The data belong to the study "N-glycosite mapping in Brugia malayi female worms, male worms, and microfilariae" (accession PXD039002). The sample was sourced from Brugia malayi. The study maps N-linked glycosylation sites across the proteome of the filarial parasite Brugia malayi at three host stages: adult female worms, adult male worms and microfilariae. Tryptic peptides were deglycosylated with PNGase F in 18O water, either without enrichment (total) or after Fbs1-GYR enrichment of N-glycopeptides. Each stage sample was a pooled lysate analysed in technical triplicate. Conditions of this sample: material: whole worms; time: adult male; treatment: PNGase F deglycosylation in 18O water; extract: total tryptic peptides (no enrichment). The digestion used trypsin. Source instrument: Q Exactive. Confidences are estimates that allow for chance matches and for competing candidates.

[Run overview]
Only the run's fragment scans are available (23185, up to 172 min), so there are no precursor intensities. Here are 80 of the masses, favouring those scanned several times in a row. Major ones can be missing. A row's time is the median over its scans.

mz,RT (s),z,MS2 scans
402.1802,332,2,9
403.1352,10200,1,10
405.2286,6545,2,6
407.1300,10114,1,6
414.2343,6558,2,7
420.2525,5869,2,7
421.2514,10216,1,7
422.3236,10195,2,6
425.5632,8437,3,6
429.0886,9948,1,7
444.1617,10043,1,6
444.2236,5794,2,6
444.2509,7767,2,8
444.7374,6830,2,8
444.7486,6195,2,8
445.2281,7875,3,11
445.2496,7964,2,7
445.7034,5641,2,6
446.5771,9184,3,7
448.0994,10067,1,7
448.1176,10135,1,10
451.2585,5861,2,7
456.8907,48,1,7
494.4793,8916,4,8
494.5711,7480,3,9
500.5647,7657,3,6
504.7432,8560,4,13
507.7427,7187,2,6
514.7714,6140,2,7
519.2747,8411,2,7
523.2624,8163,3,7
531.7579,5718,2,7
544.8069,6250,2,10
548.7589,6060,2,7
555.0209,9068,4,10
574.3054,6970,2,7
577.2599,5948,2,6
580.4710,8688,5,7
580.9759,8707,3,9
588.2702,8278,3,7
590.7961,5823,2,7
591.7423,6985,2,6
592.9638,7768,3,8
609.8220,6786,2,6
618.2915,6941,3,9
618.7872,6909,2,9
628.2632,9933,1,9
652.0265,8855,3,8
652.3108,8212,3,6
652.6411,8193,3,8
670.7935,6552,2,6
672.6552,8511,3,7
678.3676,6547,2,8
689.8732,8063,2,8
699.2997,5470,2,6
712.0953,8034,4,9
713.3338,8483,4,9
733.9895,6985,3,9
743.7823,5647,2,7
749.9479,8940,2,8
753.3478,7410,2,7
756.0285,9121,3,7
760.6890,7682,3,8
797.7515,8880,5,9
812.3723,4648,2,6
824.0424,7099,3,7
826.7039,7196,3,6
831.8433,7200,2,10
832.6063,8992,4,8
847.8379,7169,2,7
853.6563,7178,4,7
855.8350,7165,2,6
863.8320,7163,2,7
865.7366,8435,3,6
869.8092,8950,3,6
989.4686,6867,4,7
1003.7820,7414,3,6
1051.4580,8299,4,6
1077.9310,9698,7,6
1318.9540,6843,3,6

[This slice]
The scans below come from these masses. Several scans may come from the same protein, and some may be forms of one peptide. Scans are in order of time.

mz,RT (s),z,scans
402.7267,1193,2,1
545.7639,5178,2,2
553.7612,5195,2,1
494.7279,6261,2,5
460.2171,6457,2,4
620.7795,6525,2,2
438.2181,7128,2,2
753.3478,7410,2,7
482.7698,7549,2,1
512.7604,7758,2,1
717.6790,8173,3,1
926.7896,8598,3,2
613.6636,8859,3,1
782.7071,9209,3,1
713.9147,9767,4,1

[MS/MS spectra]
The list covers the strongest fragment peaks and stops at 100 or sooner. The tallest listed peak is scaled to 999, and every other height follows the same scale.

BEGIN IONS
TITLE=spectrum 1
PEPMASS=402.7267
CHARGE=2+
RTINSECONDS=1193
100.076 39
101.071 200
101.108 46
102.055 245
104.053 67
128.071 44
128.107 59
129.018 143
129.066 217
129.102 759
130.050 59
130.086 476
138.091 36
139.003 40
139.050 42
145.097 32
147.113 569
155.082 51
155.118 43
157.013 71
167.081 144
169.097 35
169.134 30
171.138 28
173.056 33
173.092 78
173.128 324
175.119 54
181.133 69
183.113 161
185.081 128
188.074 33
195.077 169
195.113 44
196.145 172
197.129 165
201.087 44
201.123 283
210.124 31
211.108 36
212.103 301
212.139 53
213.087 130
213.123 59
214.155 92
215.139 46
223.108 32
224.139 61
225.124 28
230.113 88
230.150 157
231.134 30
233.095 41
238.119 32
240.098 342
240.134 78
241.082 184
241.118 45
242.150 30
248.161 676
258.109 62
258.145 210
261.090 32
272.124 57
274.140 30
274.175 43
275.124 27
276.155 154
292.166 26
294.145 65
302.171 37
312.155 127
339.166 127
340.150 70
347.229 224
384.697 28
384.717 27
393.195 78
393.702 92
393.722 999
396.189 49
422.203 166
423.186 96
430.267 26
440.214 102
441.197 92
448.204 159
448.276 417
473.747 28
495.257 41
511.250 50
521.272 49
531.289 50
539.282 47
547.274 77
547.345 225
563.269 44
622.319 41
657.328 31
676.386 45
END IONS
Best candidate: QEVTVTK
Estimated confidence: 99%
Peak assignments: 393.722: parent-18(2+), 129.102: y1-18, 248.161: y2, 147.113: y1, 130.086: y1-17, 448.276: y4, 240.098: b2-18, 173.128: VT-28 internal, 201.123: VT internal, 102.055: imm E, 547.345: y5, 347.229: y3, 101.071: a1, 241.082: b2-17, 183.113: VT-18 internal, 230.150: y2-18, 339.166: b3-18, 440.214: b4-18, 441.197: b4-17, 230.113: a2, 340.150: b3-17, 258.109: b2, 539.282: b5-18, 101.108: imm K, 676.386: y6, 274.175: y5(2+), 302.171: TVT internal, 231.134: y2-17, 430.267: y4-18

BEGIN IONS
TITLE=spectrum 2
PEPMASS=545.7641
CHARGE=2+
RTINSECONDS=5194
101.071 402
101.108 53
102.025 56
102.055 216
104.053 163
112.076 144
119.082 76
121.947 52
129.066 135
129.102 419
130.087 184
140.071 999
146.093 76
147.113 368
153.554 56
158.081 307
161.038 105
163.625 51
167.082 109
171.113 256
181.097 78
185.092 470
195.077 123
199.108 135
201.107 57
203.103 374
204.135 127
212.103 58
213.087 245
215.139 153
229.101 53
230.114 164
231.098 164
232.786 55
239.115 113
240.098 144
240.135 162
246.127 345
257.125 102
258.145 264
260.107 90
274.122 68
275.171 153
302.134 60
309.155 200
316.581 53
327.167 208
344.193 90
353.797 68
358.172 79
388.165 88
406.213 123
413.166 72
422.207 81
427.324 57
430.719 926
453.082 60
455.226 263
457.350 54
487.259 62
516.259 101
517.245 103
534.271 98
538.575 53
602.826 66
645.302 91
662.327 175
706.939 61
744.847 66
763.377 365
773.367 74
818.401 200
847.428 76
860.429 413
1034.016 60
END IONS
Best candidate: ETPTQQMQK
Estimated confidence: 99%
Peak assignments: 430.719: y7(2+), 129.102: y1-18, 860.429: y7, 101.071: imm Q, 203.103: a2, 147.113: y1, 763.377: y6, 258.145: y2-17, 455.226: PTQQ internal, 213.087: b2-18, 102.055: a1, 327.167: PTQ internal, 309.155: PTQ-18 internal, 130.087: y1-17, 662.327: y5, 231.098: b2, 104.053: imm M, 275.171: y2, 406.213: y3, 517.245: y4-17, 516.259: y4-18, 534.271: y4, 645.302: y5-17, 388.165: QQM internal, 422.207: y7-17(2+), 358.172: TQQ internal, 101.108: imm K

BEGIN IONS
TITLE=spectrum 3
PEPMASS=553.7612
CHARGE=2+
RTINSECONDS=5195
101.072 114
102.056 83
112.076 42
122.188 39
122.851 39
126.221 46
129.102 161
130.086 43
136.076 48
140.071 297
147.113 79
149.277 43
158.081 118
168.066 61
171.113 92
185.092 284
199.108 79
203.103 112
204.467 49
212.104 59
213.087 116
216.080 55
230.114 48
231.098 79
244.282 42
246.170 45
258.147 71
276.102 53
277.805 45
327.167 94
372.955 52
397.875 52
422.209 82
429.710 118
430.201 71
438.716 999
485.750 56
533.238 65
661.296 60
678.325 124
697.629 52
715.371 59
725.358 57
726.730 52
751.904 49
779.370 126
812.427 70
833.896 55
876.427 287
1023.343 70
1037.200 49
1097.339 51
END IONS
Against scan 2, this peptide measures about 15.99 Da heavier. Recurring here: that scan's b2 and y1. Shifted by that mass, divided by the ion's charge: scan 2's y3 to 422.209, y5 to 678.325, y6 to 779.370, y7 to 876.427, y7(2+) to 438.716.
Best candidate: ETPTQQM[+15.9949]QK
Estimated confidence: 99%
Peak assignments: 438.716: y7(2+), 876.427: y7, 129.102: y1-18, 779.370: y6, 678.325: y5, 429.710: y7-18(2+), 213.087: b2-18, 101.072: imm Q, 203.103: a2, 327.167: PTQ internal, 171.113: TP-28 internal, 102.056: a1, 422.209: y3, 199.108: TP internal, 147.113: y1, 231.098: b2, 258.147: y2-17, 430.201: y7-17(2+), 812.427: y7-64, 533.238: y4-17, 661.296: y5-17, 212.104: TQ-18 internal, 715.371: y6-64, 276.102: QM[+15.9949] internal, 230.114: TQ internal, 130.086: y1-17

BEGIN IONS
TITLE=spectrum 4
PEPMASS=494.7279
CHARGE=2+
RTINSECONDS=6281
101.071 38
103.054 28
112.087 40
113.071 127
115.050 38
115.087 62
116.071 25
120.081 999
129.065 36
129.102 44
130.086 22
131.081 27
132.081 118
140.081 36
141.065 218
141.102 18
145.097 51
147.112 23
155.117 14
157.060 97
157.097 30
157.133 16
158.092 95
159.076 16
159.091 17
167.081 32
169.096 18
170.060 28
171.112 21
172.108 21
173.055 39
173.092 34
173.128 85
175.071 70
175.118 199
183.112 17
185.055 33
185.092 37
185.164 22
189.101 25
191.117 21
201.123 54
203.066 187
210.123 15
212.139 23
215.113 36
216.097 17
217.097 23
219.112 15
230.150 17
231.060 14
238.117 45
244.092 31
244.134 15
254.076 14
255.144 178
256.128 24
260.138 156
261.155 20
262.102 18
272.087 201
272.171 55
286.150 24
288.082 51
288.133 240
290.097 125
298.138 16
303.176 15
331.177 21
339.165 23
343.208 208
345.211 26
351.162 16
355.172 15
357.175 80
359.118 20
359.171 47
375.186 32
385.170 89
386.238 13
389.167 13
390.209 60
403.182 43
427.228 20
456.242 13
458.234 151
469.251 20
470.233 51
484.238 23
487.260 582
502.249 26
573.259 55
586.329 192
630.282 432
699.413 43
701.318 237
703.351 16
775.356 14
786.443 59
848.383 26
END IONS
Best candidate: none found
Some peaks fit a peptide that may have been co-isolated: SDSIVPSAGR, 2+, precursor 494.76. Ions: 175.118: y1, 203.066: b2, 290.097: b3, 303.176: y3, 390.209: y4, 403.182: b4, 487.260: y5, 502.249: b5, 586.329: y6, 699.413: y7, 786.443: y8

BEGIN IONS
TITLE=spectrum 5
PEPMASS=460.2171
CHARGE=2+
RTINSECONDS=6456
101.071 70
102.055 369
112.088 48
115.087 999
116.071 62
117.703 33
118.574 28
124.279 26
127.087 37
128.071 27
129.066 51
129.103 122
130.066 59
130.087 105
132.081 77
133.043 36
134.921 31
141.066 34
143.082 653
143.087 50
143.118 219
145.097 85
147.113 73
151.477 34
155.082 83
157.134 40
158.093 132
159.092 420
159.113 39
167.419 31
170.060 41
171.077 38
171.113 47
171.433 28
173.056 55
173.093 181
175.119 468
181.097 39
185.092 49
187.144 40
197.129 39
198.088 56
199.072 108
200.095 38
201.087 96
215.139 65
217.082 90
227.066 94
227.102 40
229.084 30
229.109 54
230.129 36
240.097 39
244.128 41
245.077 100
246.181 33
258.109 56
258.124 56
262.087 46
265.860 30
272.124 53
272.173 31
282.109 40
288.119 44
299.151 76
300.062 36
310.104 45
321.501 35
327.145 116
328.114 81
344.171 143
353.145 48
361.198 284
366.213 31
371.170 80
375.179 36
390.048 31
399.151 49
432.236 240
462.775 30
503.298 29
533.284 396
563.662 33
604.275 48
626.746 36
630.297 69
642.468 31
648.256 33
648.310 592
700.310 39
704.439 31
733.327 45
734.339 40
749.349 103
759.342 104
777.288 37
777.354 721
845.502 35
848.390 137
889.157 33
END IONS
Best candidate: AAEDTAWR
Estimated confidence: 99%
Peak assignments: 115.087: a2, 777.354: y6, 143.082: b2, 648.310: y5, 175.119: y1, 159.092: imm W, 533.284: y4, 102.055: imm E, 361.198: y2, 432.236: y3, 173.093: TA internal, 344.171: y2-17, 848.390: y7, 158.093: y1-17, 199.072: DT-18 internal, 759.342: y6-18, 245.077: ED internal, 201.087: AE internal, 227.066: ED-18 internal, 217.082: DT internal, 145.097: TA-28 internal, 155.082: TA-18 internal, 630.297: y5-18, 258.124: AW internal, 272.124: b3, 112.088: imm R-17, 288.119: DTA internal, 244.128: a3, 230.129: AW-28 internal

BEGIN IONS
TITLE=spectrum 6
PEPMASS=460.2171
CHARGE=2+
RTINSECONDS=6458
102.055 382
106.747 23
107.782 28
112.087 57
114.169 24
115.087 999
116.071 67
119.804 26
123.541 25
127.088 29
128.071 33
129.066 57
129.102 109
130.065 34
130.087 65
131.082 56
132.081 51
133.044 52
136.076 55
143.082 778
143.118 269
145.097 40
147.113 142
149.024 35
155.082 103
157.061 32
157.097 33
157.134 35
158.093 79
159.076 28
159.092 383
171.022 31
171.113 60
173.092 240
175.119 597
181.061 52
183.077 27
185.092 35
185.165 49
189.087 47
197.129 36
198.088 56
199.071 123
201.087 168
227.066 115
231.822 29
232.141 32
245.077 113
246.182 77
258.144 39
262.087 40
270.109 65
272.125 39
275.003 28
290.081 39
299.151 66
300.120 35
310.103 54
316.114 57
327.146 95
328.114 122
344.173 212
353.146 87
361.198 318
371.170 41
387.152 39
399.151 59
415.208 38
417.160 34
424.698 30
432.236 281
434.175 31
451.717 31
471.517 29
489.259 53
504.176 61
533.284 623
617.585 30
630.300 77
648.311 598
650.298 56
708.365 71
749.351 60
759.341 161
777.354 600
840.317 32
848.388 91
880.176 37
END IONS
The same precursor as scan 5 and at about the same time. The peaks in common include that scan's b3, y1, y2, y3, y4, y5, y6 and y7.
Best candidate: AAEDTAWR
Estimated confidence: 99%
Peak assignments: 115.087: a2, 143.082: b2, 533.284: y4, 777.354: y6, 648.311: y5, 175.119: y1, 159.092: imm W, 102.055: imm E, 361.198: y2, 432.236: y3, 173.092: TA internal, 344.173: y2-17, 201.087: AE internal, 759.341: y6-18, 227.066: ED-18 internal, 245.077: ED internal, 155.082: TA-18 internal, 848.388: y7, 158.093: y1-17, 630.300: y5-18, 112.087: imm R-17, 316.114: AED internal, 145.097: TA-28 internal, 272.125: b3, 387.152: b4, 415.208: y3-17, 417.160: AEDT internal, 424.698: y7(2+), 183.077: AE-18 internal

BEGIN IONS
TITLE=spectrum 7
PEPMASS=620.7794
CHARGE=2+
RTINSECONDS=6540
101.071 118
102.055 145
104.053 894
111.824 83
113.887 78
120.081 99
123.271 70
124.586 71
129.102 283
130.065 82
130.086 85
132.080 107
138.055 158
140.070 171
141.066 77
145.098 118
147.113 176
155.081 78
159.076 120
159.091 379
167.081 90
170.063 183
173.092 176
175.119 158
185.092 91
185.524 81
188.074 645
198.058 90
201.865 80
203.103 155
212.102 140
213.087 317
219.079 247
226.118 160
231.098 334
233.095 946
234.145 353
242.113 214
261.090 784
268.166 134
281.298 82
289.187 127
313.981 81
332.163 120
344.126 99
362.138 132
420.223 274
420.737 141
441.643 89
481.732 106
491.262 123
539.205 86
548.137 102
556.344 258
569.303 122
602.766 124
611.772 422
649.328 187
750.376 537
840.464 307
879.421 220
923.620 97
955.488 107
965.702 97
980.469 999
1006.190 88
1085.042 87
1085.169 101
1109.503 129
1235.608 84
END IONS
Best candidate: METETGTAWSK
Estimated confidence: 99%
Peak assignments: 980.469: y9, 233.095: a2, 104.053: imm M, 261.090: b2, 750.376: y7, 611.772: parent-18(2+), 159.091: imm W, 234.145: y2, 231.098: ET internal, 213.087: ET-18 internal, 129.102: y1-18, 420.223: y3, 879.421: y8, 649.328: y6, 147.113: y1, 173.092: TA internal, 203.103: ET-28 internal, 102.055: imm E, 362.138: b3, 1109.503: y10, 491.262: y4, 159.076: TG internal, 145.098: TA-28 internal, 481.732: y9-18(2+), 344.126: b3-18, 130.086: y1-17, 155.081: TA-18 internal, 141.066: TG-18 internal

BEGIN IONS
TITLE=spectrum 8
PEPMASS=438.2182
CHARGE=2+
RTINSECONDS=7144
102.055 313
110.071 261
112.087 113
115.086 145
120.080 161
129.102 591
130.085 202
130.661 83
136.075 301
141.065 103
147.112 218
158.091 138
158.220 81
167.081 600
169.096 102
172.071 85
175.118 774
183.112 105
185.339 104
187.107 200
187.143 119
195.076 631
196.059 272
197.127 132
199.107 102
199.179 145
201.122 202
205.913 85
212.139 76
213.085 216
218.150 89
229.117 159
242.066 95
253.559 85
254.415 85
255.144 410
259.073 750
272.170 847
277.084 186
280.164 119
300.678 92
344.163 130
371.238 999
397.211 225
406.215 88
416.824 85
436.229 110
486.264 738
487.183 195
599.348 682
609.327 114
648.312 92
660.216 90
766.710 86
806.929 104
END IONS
Best candidate: EM[+15.9949]IDVPR
Estimated confidence: 99%
Peak assignments: 371.238: y3, 272.170: y2, 175.118: y1, 259.073: b2-18, 486.264: y4, 599.348: y5, 255.144: y2-17, 102.055: a1, 213.085: b2-64, 201.122: ID-28 internal, 487.183: b4-18, 277.084: b2, 229.117: ID internal, 158.091: y1-17, 197.127: VP internal, 112.087: imm R-17, 406.215: parent-64(2+)

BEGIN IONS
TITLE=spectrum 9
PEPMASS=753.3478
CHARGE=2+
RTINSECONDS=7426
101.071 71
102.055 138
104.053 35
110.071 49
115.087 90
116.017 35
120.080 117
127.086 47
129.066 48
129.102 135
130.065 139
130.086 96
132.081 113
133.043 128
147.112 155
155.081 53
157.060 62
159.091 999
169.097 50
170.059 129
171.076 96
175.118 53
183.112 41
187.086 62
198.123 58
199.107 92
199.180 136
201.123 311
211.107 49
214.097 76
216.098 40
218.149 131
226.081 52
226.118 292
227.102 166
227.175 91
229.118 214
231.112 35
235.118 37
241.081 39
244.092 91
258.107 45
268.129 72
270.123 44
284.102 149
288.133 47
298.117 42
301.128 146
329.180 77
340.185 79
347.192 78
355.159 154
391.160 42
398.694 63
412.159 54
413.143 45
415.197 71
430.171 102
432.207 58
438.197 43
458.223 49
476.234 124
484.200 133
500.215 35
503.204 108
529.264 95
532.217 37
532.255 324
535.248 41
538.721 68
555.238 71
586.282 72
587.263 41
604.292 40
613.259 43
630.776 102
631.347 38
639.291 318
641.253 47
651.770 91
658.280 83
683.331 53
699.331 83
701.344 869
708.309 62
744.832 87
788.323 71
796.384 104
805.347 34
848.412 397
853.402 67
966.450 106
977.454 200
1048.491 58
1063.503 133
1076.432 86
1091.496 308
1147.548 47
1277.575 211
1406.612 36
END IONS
Best candidate: VEWNEFPQEEAK
Estimated confidence: 99%
Peak assignments: 159.091: imm W, 701.344: y6, 848.412: y7, 639.291: y10(2+), 201.123: a2, 1091.496: y9, 226.118: PQ internal, 229.118: b2, 1277.575: y10, 977.454: y8, 147.112: y1, 355.159: PQE internal, 301.128: WN internal, 102.055: imm E, 129.102: y1-18, 484.200: PQEE internal, 218.149: y2, 476.234: y4, 120.080: imm F, 430.171: EWN internal, 630.776: y10-17(2+), 130.086: y1-17, 244.092: NE internal, 744.832: parent-17(2+), 658.280: b5, 347.192: y3, 329.180: y3-18, 586.282: y5-18, 788.323: b6-17, 555.238: PQEEA internal, 415.197: b3, 101.071: imm Q, 198.123: PQ-28 internal, 412.159: EWN-18 internal, 683.331: y6-18, 226.081: NE-18 internal, 211.107: b2-18, 458.223: y4-18, 641.253: b5-17, 258.107: QE internal, 391.160: NEF internal, 587.263: y5-17, 604.292: y5, 216.098: NE-28 internal, 1406.612: y11, 805.347: b6

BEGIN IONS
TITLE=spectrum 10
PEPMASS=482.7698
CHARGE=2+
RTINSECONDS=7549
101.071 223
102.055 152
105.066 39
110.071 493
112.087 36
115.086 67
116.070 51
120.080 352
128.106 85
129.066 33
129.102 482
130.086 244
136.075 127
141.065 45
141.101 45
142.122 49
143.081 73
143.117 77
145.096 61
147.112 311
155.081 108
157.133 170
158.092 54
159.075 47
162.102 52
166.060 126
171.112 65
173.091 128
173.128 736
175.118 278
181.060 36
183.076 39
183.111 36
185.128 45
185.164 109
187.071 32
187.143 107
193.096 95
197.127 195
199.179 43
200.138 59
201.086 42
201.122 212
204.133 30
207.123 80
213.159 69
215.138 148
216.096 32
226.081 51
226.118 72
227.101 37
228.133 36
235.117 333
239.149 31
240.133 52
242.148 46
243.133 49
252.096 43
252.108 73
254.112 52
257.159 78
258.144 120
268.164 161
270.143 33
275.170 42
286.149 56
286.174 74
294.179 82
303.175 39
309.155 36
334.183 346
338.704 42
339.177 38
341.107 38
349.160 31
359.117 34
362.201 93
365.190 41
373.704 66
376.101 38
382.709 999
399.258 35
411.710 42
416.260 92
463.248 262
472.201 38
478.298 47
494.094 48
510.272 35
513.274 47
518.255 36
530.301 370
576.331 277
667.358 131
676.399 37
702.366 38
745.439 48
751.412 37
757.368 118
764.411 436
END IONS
Best candidate: TVPHNLQR
Estimated confidence: 99%
Peak assignments: 382.709: y6(2+), 173.128: a2, 110.071: imm H, 764.411: y6, 530.301: y4, 334.183: y5(2+), 175.118: y1, 101.071: imm Q, 201.122: b2, 667.358: y5, 416.260: y3, 286.149: y2-17, 158.092: y1-17, 513.274: y4-17, 365.190: HNL internal, 303.175: y2, 112.087: imm R-17, 183.111: b2-18, 349.160: PHN internal
Probable co-eluting peptide: ITAIENDLITSQK, 3+, precursor 482.60. Ions: 147.112: y1, 215.138: b2, 275.170: y2, 286.174: b3, 362.201: y3, 399.258: b4, 463.248: y4, 576.331: y5, 757.368: b7

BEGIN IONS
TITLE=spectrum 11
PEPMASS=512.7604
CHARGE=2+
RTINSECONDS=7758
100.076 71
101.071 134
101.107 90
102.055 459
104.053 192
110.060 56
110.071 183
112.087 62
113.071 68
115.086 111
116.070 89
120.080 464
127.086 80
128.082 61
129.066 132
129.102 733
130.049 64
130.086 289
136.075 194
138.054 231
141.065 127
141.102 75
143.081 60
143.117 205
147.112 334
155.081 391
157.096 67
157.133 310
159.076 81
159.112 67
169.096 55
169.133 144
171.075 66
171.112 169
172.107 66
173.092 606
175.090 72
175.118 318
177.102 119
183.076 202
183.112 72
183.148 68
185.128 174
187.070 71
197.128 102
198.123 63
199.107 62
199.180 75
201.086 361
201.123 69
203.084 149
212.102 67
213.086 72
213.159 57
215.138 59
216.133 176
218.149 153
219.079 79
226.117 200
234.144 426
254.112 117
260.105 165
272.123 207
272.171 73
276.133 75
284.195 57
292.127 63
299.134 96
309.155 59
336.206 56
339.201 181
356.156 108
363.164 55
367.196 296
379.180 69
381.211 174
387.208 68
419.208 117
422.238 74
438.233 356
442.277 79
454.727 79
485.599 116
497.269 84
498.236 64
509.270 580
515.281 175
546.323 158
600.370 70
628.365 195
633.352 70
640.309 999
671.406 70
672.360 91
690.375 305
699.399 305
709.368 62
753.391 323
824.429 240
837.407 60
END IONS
Best candidate: EAALMAGFSK
Estimated confidence: 99%
Peak assignments: 640.309: y6, 129.102: y1-18, 173.092: a2, 509.270: y5, 120.080: imm F, 102.055: a1, 234.144: y2, 201.086: b2, 438.233: y4, 147.112: y1, 753.391: y7, 157.133: AL-28 internal, 367.196: b4-18, 130.086: y1-17, 824.429: y8, 272.123: b3, 183.076: b2-18, 104.053: imm M, 216.133: y2-18, 185.128: AL internal, 381.211: y3, 260.105: MAG internal, 203.084: MA internal, 101.071: AG-28 internal, 129.066: AG internal, 254.112: b3-18, 115.086: AA-28 internal, 101.107: imm K, 276.133: AGF internal, 175.090: MA-28 internal, 498.236: b5-18, 292.127: GFS internal, 143.081: AA internal, 363.164: AGFS internal

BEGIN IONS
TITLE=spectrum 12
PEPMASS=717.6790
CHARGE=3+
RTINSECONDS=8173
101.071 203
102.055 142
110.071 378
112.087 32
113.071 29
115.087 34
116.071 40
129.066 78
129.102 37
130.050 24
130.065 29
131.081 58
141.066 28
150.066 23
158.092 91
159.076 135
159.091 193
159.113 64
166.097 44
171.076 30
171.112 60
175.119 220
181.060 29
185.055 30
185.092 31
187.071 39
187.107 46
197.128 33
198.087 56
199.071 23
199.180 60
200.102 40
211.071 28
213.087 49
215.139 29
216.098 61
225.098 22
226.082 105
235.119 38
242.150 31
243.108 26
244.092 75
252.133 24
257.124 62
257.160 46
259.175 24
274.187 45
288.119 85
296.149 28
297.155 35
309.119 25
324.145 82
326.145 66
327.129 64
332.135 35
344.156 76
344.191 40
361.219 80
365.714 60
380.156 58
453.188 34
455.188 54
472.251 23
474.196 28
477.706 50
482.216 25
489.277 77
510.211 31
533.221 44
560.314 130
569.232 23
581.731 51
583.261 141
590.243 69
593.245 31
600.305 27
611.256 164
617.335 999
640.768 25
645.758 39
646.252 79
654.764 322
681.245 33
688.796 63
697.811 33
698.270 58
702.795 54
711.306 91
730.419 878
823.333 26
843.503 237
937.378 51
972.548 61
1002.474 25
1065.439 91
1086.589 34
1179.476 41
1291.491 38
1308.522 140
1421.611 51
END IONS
Best candidate: TGEWHPDNQNEIIGAQSVR
Estimated confidence: 99%
Peak assignments: 617.335: y6, 730.419: y7, 110.071: imm H, 654.764: b11(2+), 843.503: y8, 175.119: y1, 101.071: imm Q, 159.091: imm W, 611.256: b5, 102.055: imm E, 583.261: a5, 1308.522: b11, 159.076: b2, 560.314: y5, 226.082: NE-18 internal, 158.092: y1-17, 1065.439: b9, 711.306: b12(2+), 288.119: b3, 324.145: WH internal, 361.219: y3, 646.252: b11-17(2+), 129.066: GA internal, 489.277: y4, 344.156: GAQS internal, 244.092: NE internal, 590.243: b10(2+), 327.129: PDN internal, 159.113: SV-28 internal, 257.124: GAQ internal, 216.098: QS internal, 972.548: y9, 365.714: y7(2+), 171.112: IG internal, 131.081: a2, 698.270: PDNQNE internal, 198.087: QS-18 internal, 455.188: PDNQ internal, 702.795: b12-17(2+), 937.378: b8, 1421.611: b12, 581.731: b10-17(2+), 213.087: PD internal, 257.160: y2-17, 187.107: SV internal, 274.187: y2, 533.221: b9(2+), 1179.476: b10, 344.191: y3-17, 200.102: AQ internal, 187.071: GE internal, 645.758: b11-18(2+), 1291.491: b11-17, 235.119: HP internal, 1086.589: y10, 453.188: EWH internal, 112.087: imm R-17, 510.211: GEWH internal, 185.092: PD-28 internal, 593.245: b5-18, 242.150: IGA internal, 296.149: WH-28 internal, 141.066: b2-18, 474.196: b4, 600.305: y6-17, 243.108: NQ internal, 823.333: b7, 472.251: y4-17, 569.232: PDNQN internal

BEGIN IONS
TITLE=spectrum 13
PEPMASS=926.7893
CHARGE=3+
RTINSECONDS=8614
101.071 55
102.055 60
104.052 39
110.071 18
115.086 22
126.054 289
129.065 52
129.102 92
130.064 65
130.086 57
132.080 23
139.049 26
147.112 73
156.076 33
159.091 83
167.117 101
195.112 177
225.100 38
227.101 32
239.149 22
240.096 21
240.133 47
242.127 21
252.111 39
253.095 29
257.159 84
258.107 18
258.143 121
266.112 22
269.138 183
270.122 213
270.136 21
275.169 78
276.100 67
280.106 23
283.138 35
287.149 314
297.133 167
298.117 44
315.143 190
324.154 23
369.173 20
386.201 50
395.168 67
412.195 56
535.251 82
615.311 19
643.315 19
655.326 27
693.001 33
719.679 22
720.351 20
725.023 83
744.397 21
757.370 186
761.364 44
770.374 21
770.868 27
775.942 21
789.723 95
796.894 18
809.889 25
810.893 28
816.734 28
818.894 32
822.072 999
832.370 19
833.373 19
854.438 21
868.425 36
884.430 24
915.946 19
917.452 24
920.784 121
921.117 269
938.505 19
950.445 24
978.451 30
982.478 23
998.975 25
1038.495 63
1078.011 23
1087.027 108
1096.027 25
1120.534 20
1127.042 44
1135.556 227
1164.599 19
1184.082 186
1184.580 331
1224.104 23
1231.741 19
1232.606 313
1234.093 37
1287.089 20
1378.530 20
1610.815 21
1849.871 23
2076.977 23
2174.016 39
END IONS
Best candidate: QWPPPPPEYRPVVEQNETVMEQK
Estimated confidence: 90%
Peak assignments: 822.072: y21(3+), 1184.580: y20(2+) 13C, 287.149: a2, 1232.606: y21(2+), 921.117: parent-17(3+), 1135.556: y19(2+), 315.143: b2, 1184.082: y20(2+), 195.112: PP internal, 297.133: b2-18, 920.784: parent-18(3+), 258.143: y2-17, 1087.027: y18(2+), 167.117: PP-28 internal, 789.723: y20(3+), 129.102: y1-18, 257.159: y2-18, 159.091: imm W, 535.251: y4, 275.169: y2, 147.112: y1, 395.168: b3-17, 1038.495: y17(2+), 102.055: imm E, 130.086: y1-17, 412.195: b3, 101.071: a1, 386.201: y3-18, 298.117: b2-17, 1127.042: y19-17(2+), 104.052: imm M, 227.101: PE internal, 978.451: y8, 324.154: PPE internal, 1078.011: y18-18(2+), 240.096: EQ-18 internal, 643.315: PPEYR internal, 615.311: PPPPPE internal, 258.107: EQ internal

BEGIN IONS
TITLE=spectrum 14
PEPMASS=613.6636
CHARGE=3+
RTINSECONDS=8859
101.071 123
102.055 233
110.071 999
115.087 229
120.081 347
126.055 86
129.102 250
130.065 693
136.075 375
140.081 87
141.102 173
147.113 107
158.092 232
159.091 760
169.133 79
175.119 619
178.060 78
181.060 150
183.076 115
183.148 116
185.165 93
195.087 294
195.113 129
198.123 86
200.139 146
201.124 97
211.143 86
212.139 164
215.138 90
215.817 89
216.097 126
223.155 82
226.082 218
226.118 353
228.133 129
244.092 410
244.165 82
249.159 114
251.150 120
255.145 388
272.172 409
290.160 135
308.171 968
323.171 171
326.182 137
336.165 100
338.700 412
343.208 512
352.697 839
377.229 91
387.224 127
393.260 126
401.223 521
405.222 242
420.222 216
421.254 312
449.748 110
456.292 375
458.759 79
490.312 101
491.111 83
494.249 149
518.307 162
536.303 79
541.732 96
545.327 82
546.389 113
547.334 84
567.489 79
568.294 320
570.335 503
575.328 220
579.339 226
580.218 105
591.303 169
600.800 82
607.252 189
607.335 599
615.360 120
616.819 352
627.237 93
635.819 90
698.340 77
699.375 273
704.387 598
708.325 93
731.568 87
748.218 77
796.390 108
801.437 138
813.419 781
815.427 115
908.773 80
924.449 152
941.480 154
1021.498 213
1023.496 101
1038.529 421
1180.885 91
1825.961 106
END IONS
Best candidate: IGHIWPPPQNENIAPR
Estimated confidence: 90%
Peak assignments: 110.071: imm H, 308.171: b3, 352.697: b6(2+), 813.419: y7, 159.091: imm W, 175.119: y1, 607.335: b5, 704.387: b6, 401.223: b7(2+), 343.208: y3, 570.335: y5, 1038.529: y9, 244.092: NE internal, 272.172: y2, 255.145: y2-17, 456.292: y4, 226.118: PQ internal, 616.819: y11(2+), 568.294: y10(2+), 421.254: b4, 195.087: GH internal, 699.375: y6, 102.055: imm E, 158.092: y1-17, 579.339: a5, 226.082: NE-18 internal, 420.222: PPPQ internal, 1021.498: y9-17, 323.171: PPQ internal, 941.480: y8, 924.449: y8-17, 494.249: GHIW internal, 200.139: NI-28 internal, 801.437: b7, 326.182: y3-17, 290.160: b3-18, 228.133: NI internal, 195.113: PP internal, 393.260: a4, 216.097: NE-28 internal, 101.071: imm Q, 251.150: HI internal, 449.748: b8(2+), 796.390: y7-17, 198.123: PQ-28 internal, 223.155: HI-28 internal

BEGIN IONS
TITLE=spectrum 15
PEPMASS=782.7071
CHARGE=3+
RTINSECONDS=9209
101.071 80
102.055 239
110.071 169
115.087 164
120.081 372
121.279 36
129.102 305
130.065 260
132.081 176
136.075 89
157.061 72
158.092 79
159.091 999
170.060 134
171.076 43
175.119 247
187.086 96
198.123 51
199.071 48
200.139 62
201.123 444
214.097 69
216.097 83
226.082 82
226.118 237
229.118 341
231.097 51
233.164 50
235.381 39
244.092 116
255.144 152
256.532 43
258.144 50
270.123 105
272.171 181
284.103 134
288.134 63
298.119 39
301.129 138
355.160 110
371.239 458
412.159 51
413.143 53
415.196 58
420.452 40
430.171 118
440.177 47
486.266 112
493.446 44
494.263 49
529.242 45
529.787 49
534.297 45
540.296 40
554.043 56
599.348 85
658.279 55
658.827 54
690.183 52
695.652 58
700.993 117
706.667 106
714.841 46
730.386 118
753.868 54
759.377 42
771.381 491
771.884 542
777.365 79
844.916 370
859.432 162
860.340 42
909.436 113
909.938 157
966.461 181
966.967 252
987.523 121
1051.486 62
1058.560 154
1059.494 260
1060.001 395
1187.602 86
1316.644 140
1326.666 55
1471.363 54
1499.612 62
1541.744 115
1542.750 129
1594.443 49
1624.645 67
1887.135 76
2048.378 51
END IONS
Relative to scan 9, this peptide measures about 840.42 Da heavier. Recurring here: scan 9's b2, b3 and b5. Moved by the same mass: that scan's y1 to 987.523 (y8 here), y2 to 1058.560 (y9 here), y3 to 1187.602 (y10 here), y4 to 1316.644 (y11 here), y6 to 1541.744 (y13 here).
Best candidate: VEWNEFPQEEAKEMIDVPR
Estimated confidence: 99%
Peak assignments: 159.091: imm W, 771.884: y13(2+) 13C, 771.381: y13(2+), 371.239: y3, 201.123: a2, 1060.001: y17(2+) 13C, 120.081: imm F, 844.916: y14(2+), 229.118: b2, 1059.494: y17(2+), 966.967: y16(2+) 13C, 175.119: y1, 102.055: imm E, 226.118: PQ internal, 272.171: y2, 966.461: y16(2+), 859.432: y7, 909.938: y15(2+) 13C, 1058.560: y9, 255.144: y2-17, 1316.644: y11, 301.129: WN internal, 1542.750: y13 13C, 987.523: y8, 730.386: y6, 430.171: EWN internal, 244.092: NE internal, 1541.744: y13, 909.436: y15(2+), 486.266: y4, 355.160: PQE internal, 706.667: y17(3+), 1187.602: y10, 599.348: y5, 216.097: NE-28 internal, 226.082: NE-18 internal, 101.071: imm Q, 158.092: y1-17, 200.139: AK internal, 415.196: b3, 658.279: b5, 658.827: y11(2+), 412.159: EWN-18 internal, 198.123: PQ-28 internal, 258.144: KE internal, 529.787: y9(2+), 494.263: y8(2+), 529.242: b4

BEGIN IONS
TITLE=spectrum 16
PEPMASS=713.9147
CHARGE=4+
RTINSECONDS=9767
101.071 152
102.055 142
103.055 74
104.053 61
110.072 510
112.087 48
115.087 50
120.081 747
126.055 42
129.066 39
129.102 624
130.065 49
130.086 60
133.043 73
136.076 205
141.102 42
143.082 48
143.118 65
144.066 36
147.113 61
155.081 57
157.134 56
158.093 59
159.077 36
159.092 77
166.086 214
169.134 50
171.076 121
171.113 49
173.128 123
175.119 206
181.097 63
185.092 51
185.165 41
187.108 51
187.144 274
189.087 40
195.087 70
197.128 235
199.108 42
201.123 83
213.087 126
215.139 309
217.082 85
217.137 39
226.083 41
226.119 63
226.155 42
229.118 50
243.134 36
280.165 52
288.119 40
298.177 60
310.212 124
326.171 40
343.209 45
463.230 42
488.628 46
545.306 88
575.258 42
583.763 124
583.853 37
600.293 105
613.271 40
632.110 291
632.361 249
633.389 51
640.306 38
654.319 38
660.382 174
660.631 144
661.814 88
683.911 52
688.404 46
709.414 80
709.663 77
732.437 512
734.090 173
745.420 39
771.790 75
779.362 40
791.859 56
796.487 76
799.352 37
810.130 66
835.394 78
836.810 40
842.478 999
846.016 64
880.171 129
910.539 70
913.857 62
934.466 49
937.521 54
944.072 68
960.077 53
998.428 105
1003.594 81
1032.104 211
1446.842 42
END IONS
Best candidate: ITIPDLHGSVEVKPTVIVPRPVQTTR
Estimated confidence: 99%
Peak assignments: 842.478: y23(3+), 732.437: y13(2+), 110.072: imm H, 215.139: b2, 632.110: y23(4+), 187.144: a2, 632.361: y23(4+) 13C, 197.128: b2-18, 1032.104: y19(2+), 175.119: y1, 660.382: y24(4+), 734.090: y20(3+), 101.071: imm Q, 660.631: y24(4+) 13C, 102.055: imm E, 880.171: y24(3+), 213.087: PD internal, 310.212: b3-18, 173.128: TV-28 internal, 201.123: TV internal, 1003.594: y18(2+), 709.414: parent-18(4+), 709.663: parent-17(4+), 796.487: y14(2+), 771.790: y21(3+), 910.539: y16(2+), 195.087: HG internal, 810.130: y22(3+), 846.016: y15(2+), 181.097: PT-18 internal, 913.857: y25(3+), 298.177: PTV internal, 158.093: y1-17, 937.521: y8-17, 960.077: y17(2+), 280.165: PTV-18 internal, 683.911: y12(2+), 185.092: PD-28 internal, 187.108: SV internal, 633.389: y11(2+), 229.118: DL internal, 171.113: PT-28 internal, 112.087: imm R-17, 688.404: y19(3+), 488.628: y13(3+), 226.155: KP internal, 1446.842: y13-17, 463.230: PDLH internal, 199.108: PT internal, 326.171: IPD internal, 583.853: y10(2+)

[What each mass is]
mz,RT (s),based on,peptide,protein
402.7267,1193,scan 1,QEVTVTK,Bm6544 (A0A0I9N4S2)
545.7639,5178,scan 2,ETPTQQMQK,Bm6544 (A0A0I9N4S2)
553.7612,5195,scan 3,ETPTQQM[+15.9949]QK,Bm6544 (A0A0I9N4S2)
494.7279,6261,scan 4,no label,-
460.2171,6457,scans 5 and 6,AAEDTAWR,Bm6544 (A0A0I9N4S2)
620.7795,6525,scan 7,METETGTAWSK,Bm6544 (A0A0I9N4S2)
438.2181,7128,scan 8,EM[+15.9949]IDVPR,Bm6544 (A0A0I9N4S2)
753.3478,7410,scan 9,VEWNEFPQEEAK,Bm6544 (A0A0I9N4S2)
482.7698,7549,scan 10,TVPHNLQR,Bm6544 (A0A0I9N4S2)
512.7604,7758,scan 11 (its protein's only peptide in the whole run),EAALMAGFSK,acetyl-CoA C-acyltransferase (A0A0H5SPD2) (rests on one peptide)
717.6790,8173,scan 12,TGEWHPDNQNEIIGAQSVR,Bm6544 (A0A0I9N4S2)
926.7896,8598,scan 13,QWPPPPPEYRPVVEQNETVMEQK,Bm6544 (A0A0I9N4S2)
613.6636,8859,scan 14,IGHIWPPPQNENIAPR,Bm6544 (A0A0I9N4S2)
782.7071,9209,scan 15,VEWNEFPQEEAKEMIDVPR,Bm6544 (A0A0I9N4S2)
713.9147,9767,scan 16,ITIPDLHGSVEVKPTVIVPRPVQTTR,Bm6544 (A0A0I9N4S2)

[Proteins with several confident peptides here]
- Scans 1, 2, 3, 5, 6, 7, 8, 9, 10, 12, 13, 14, 15 and 16: 12 peptides of Bm6544 (Bm6544, A0A0I9N4S2). These scans cover residues 437-481, 484-502, 510-540, 545-563, 615-637 and 642-650 of its 665 residues.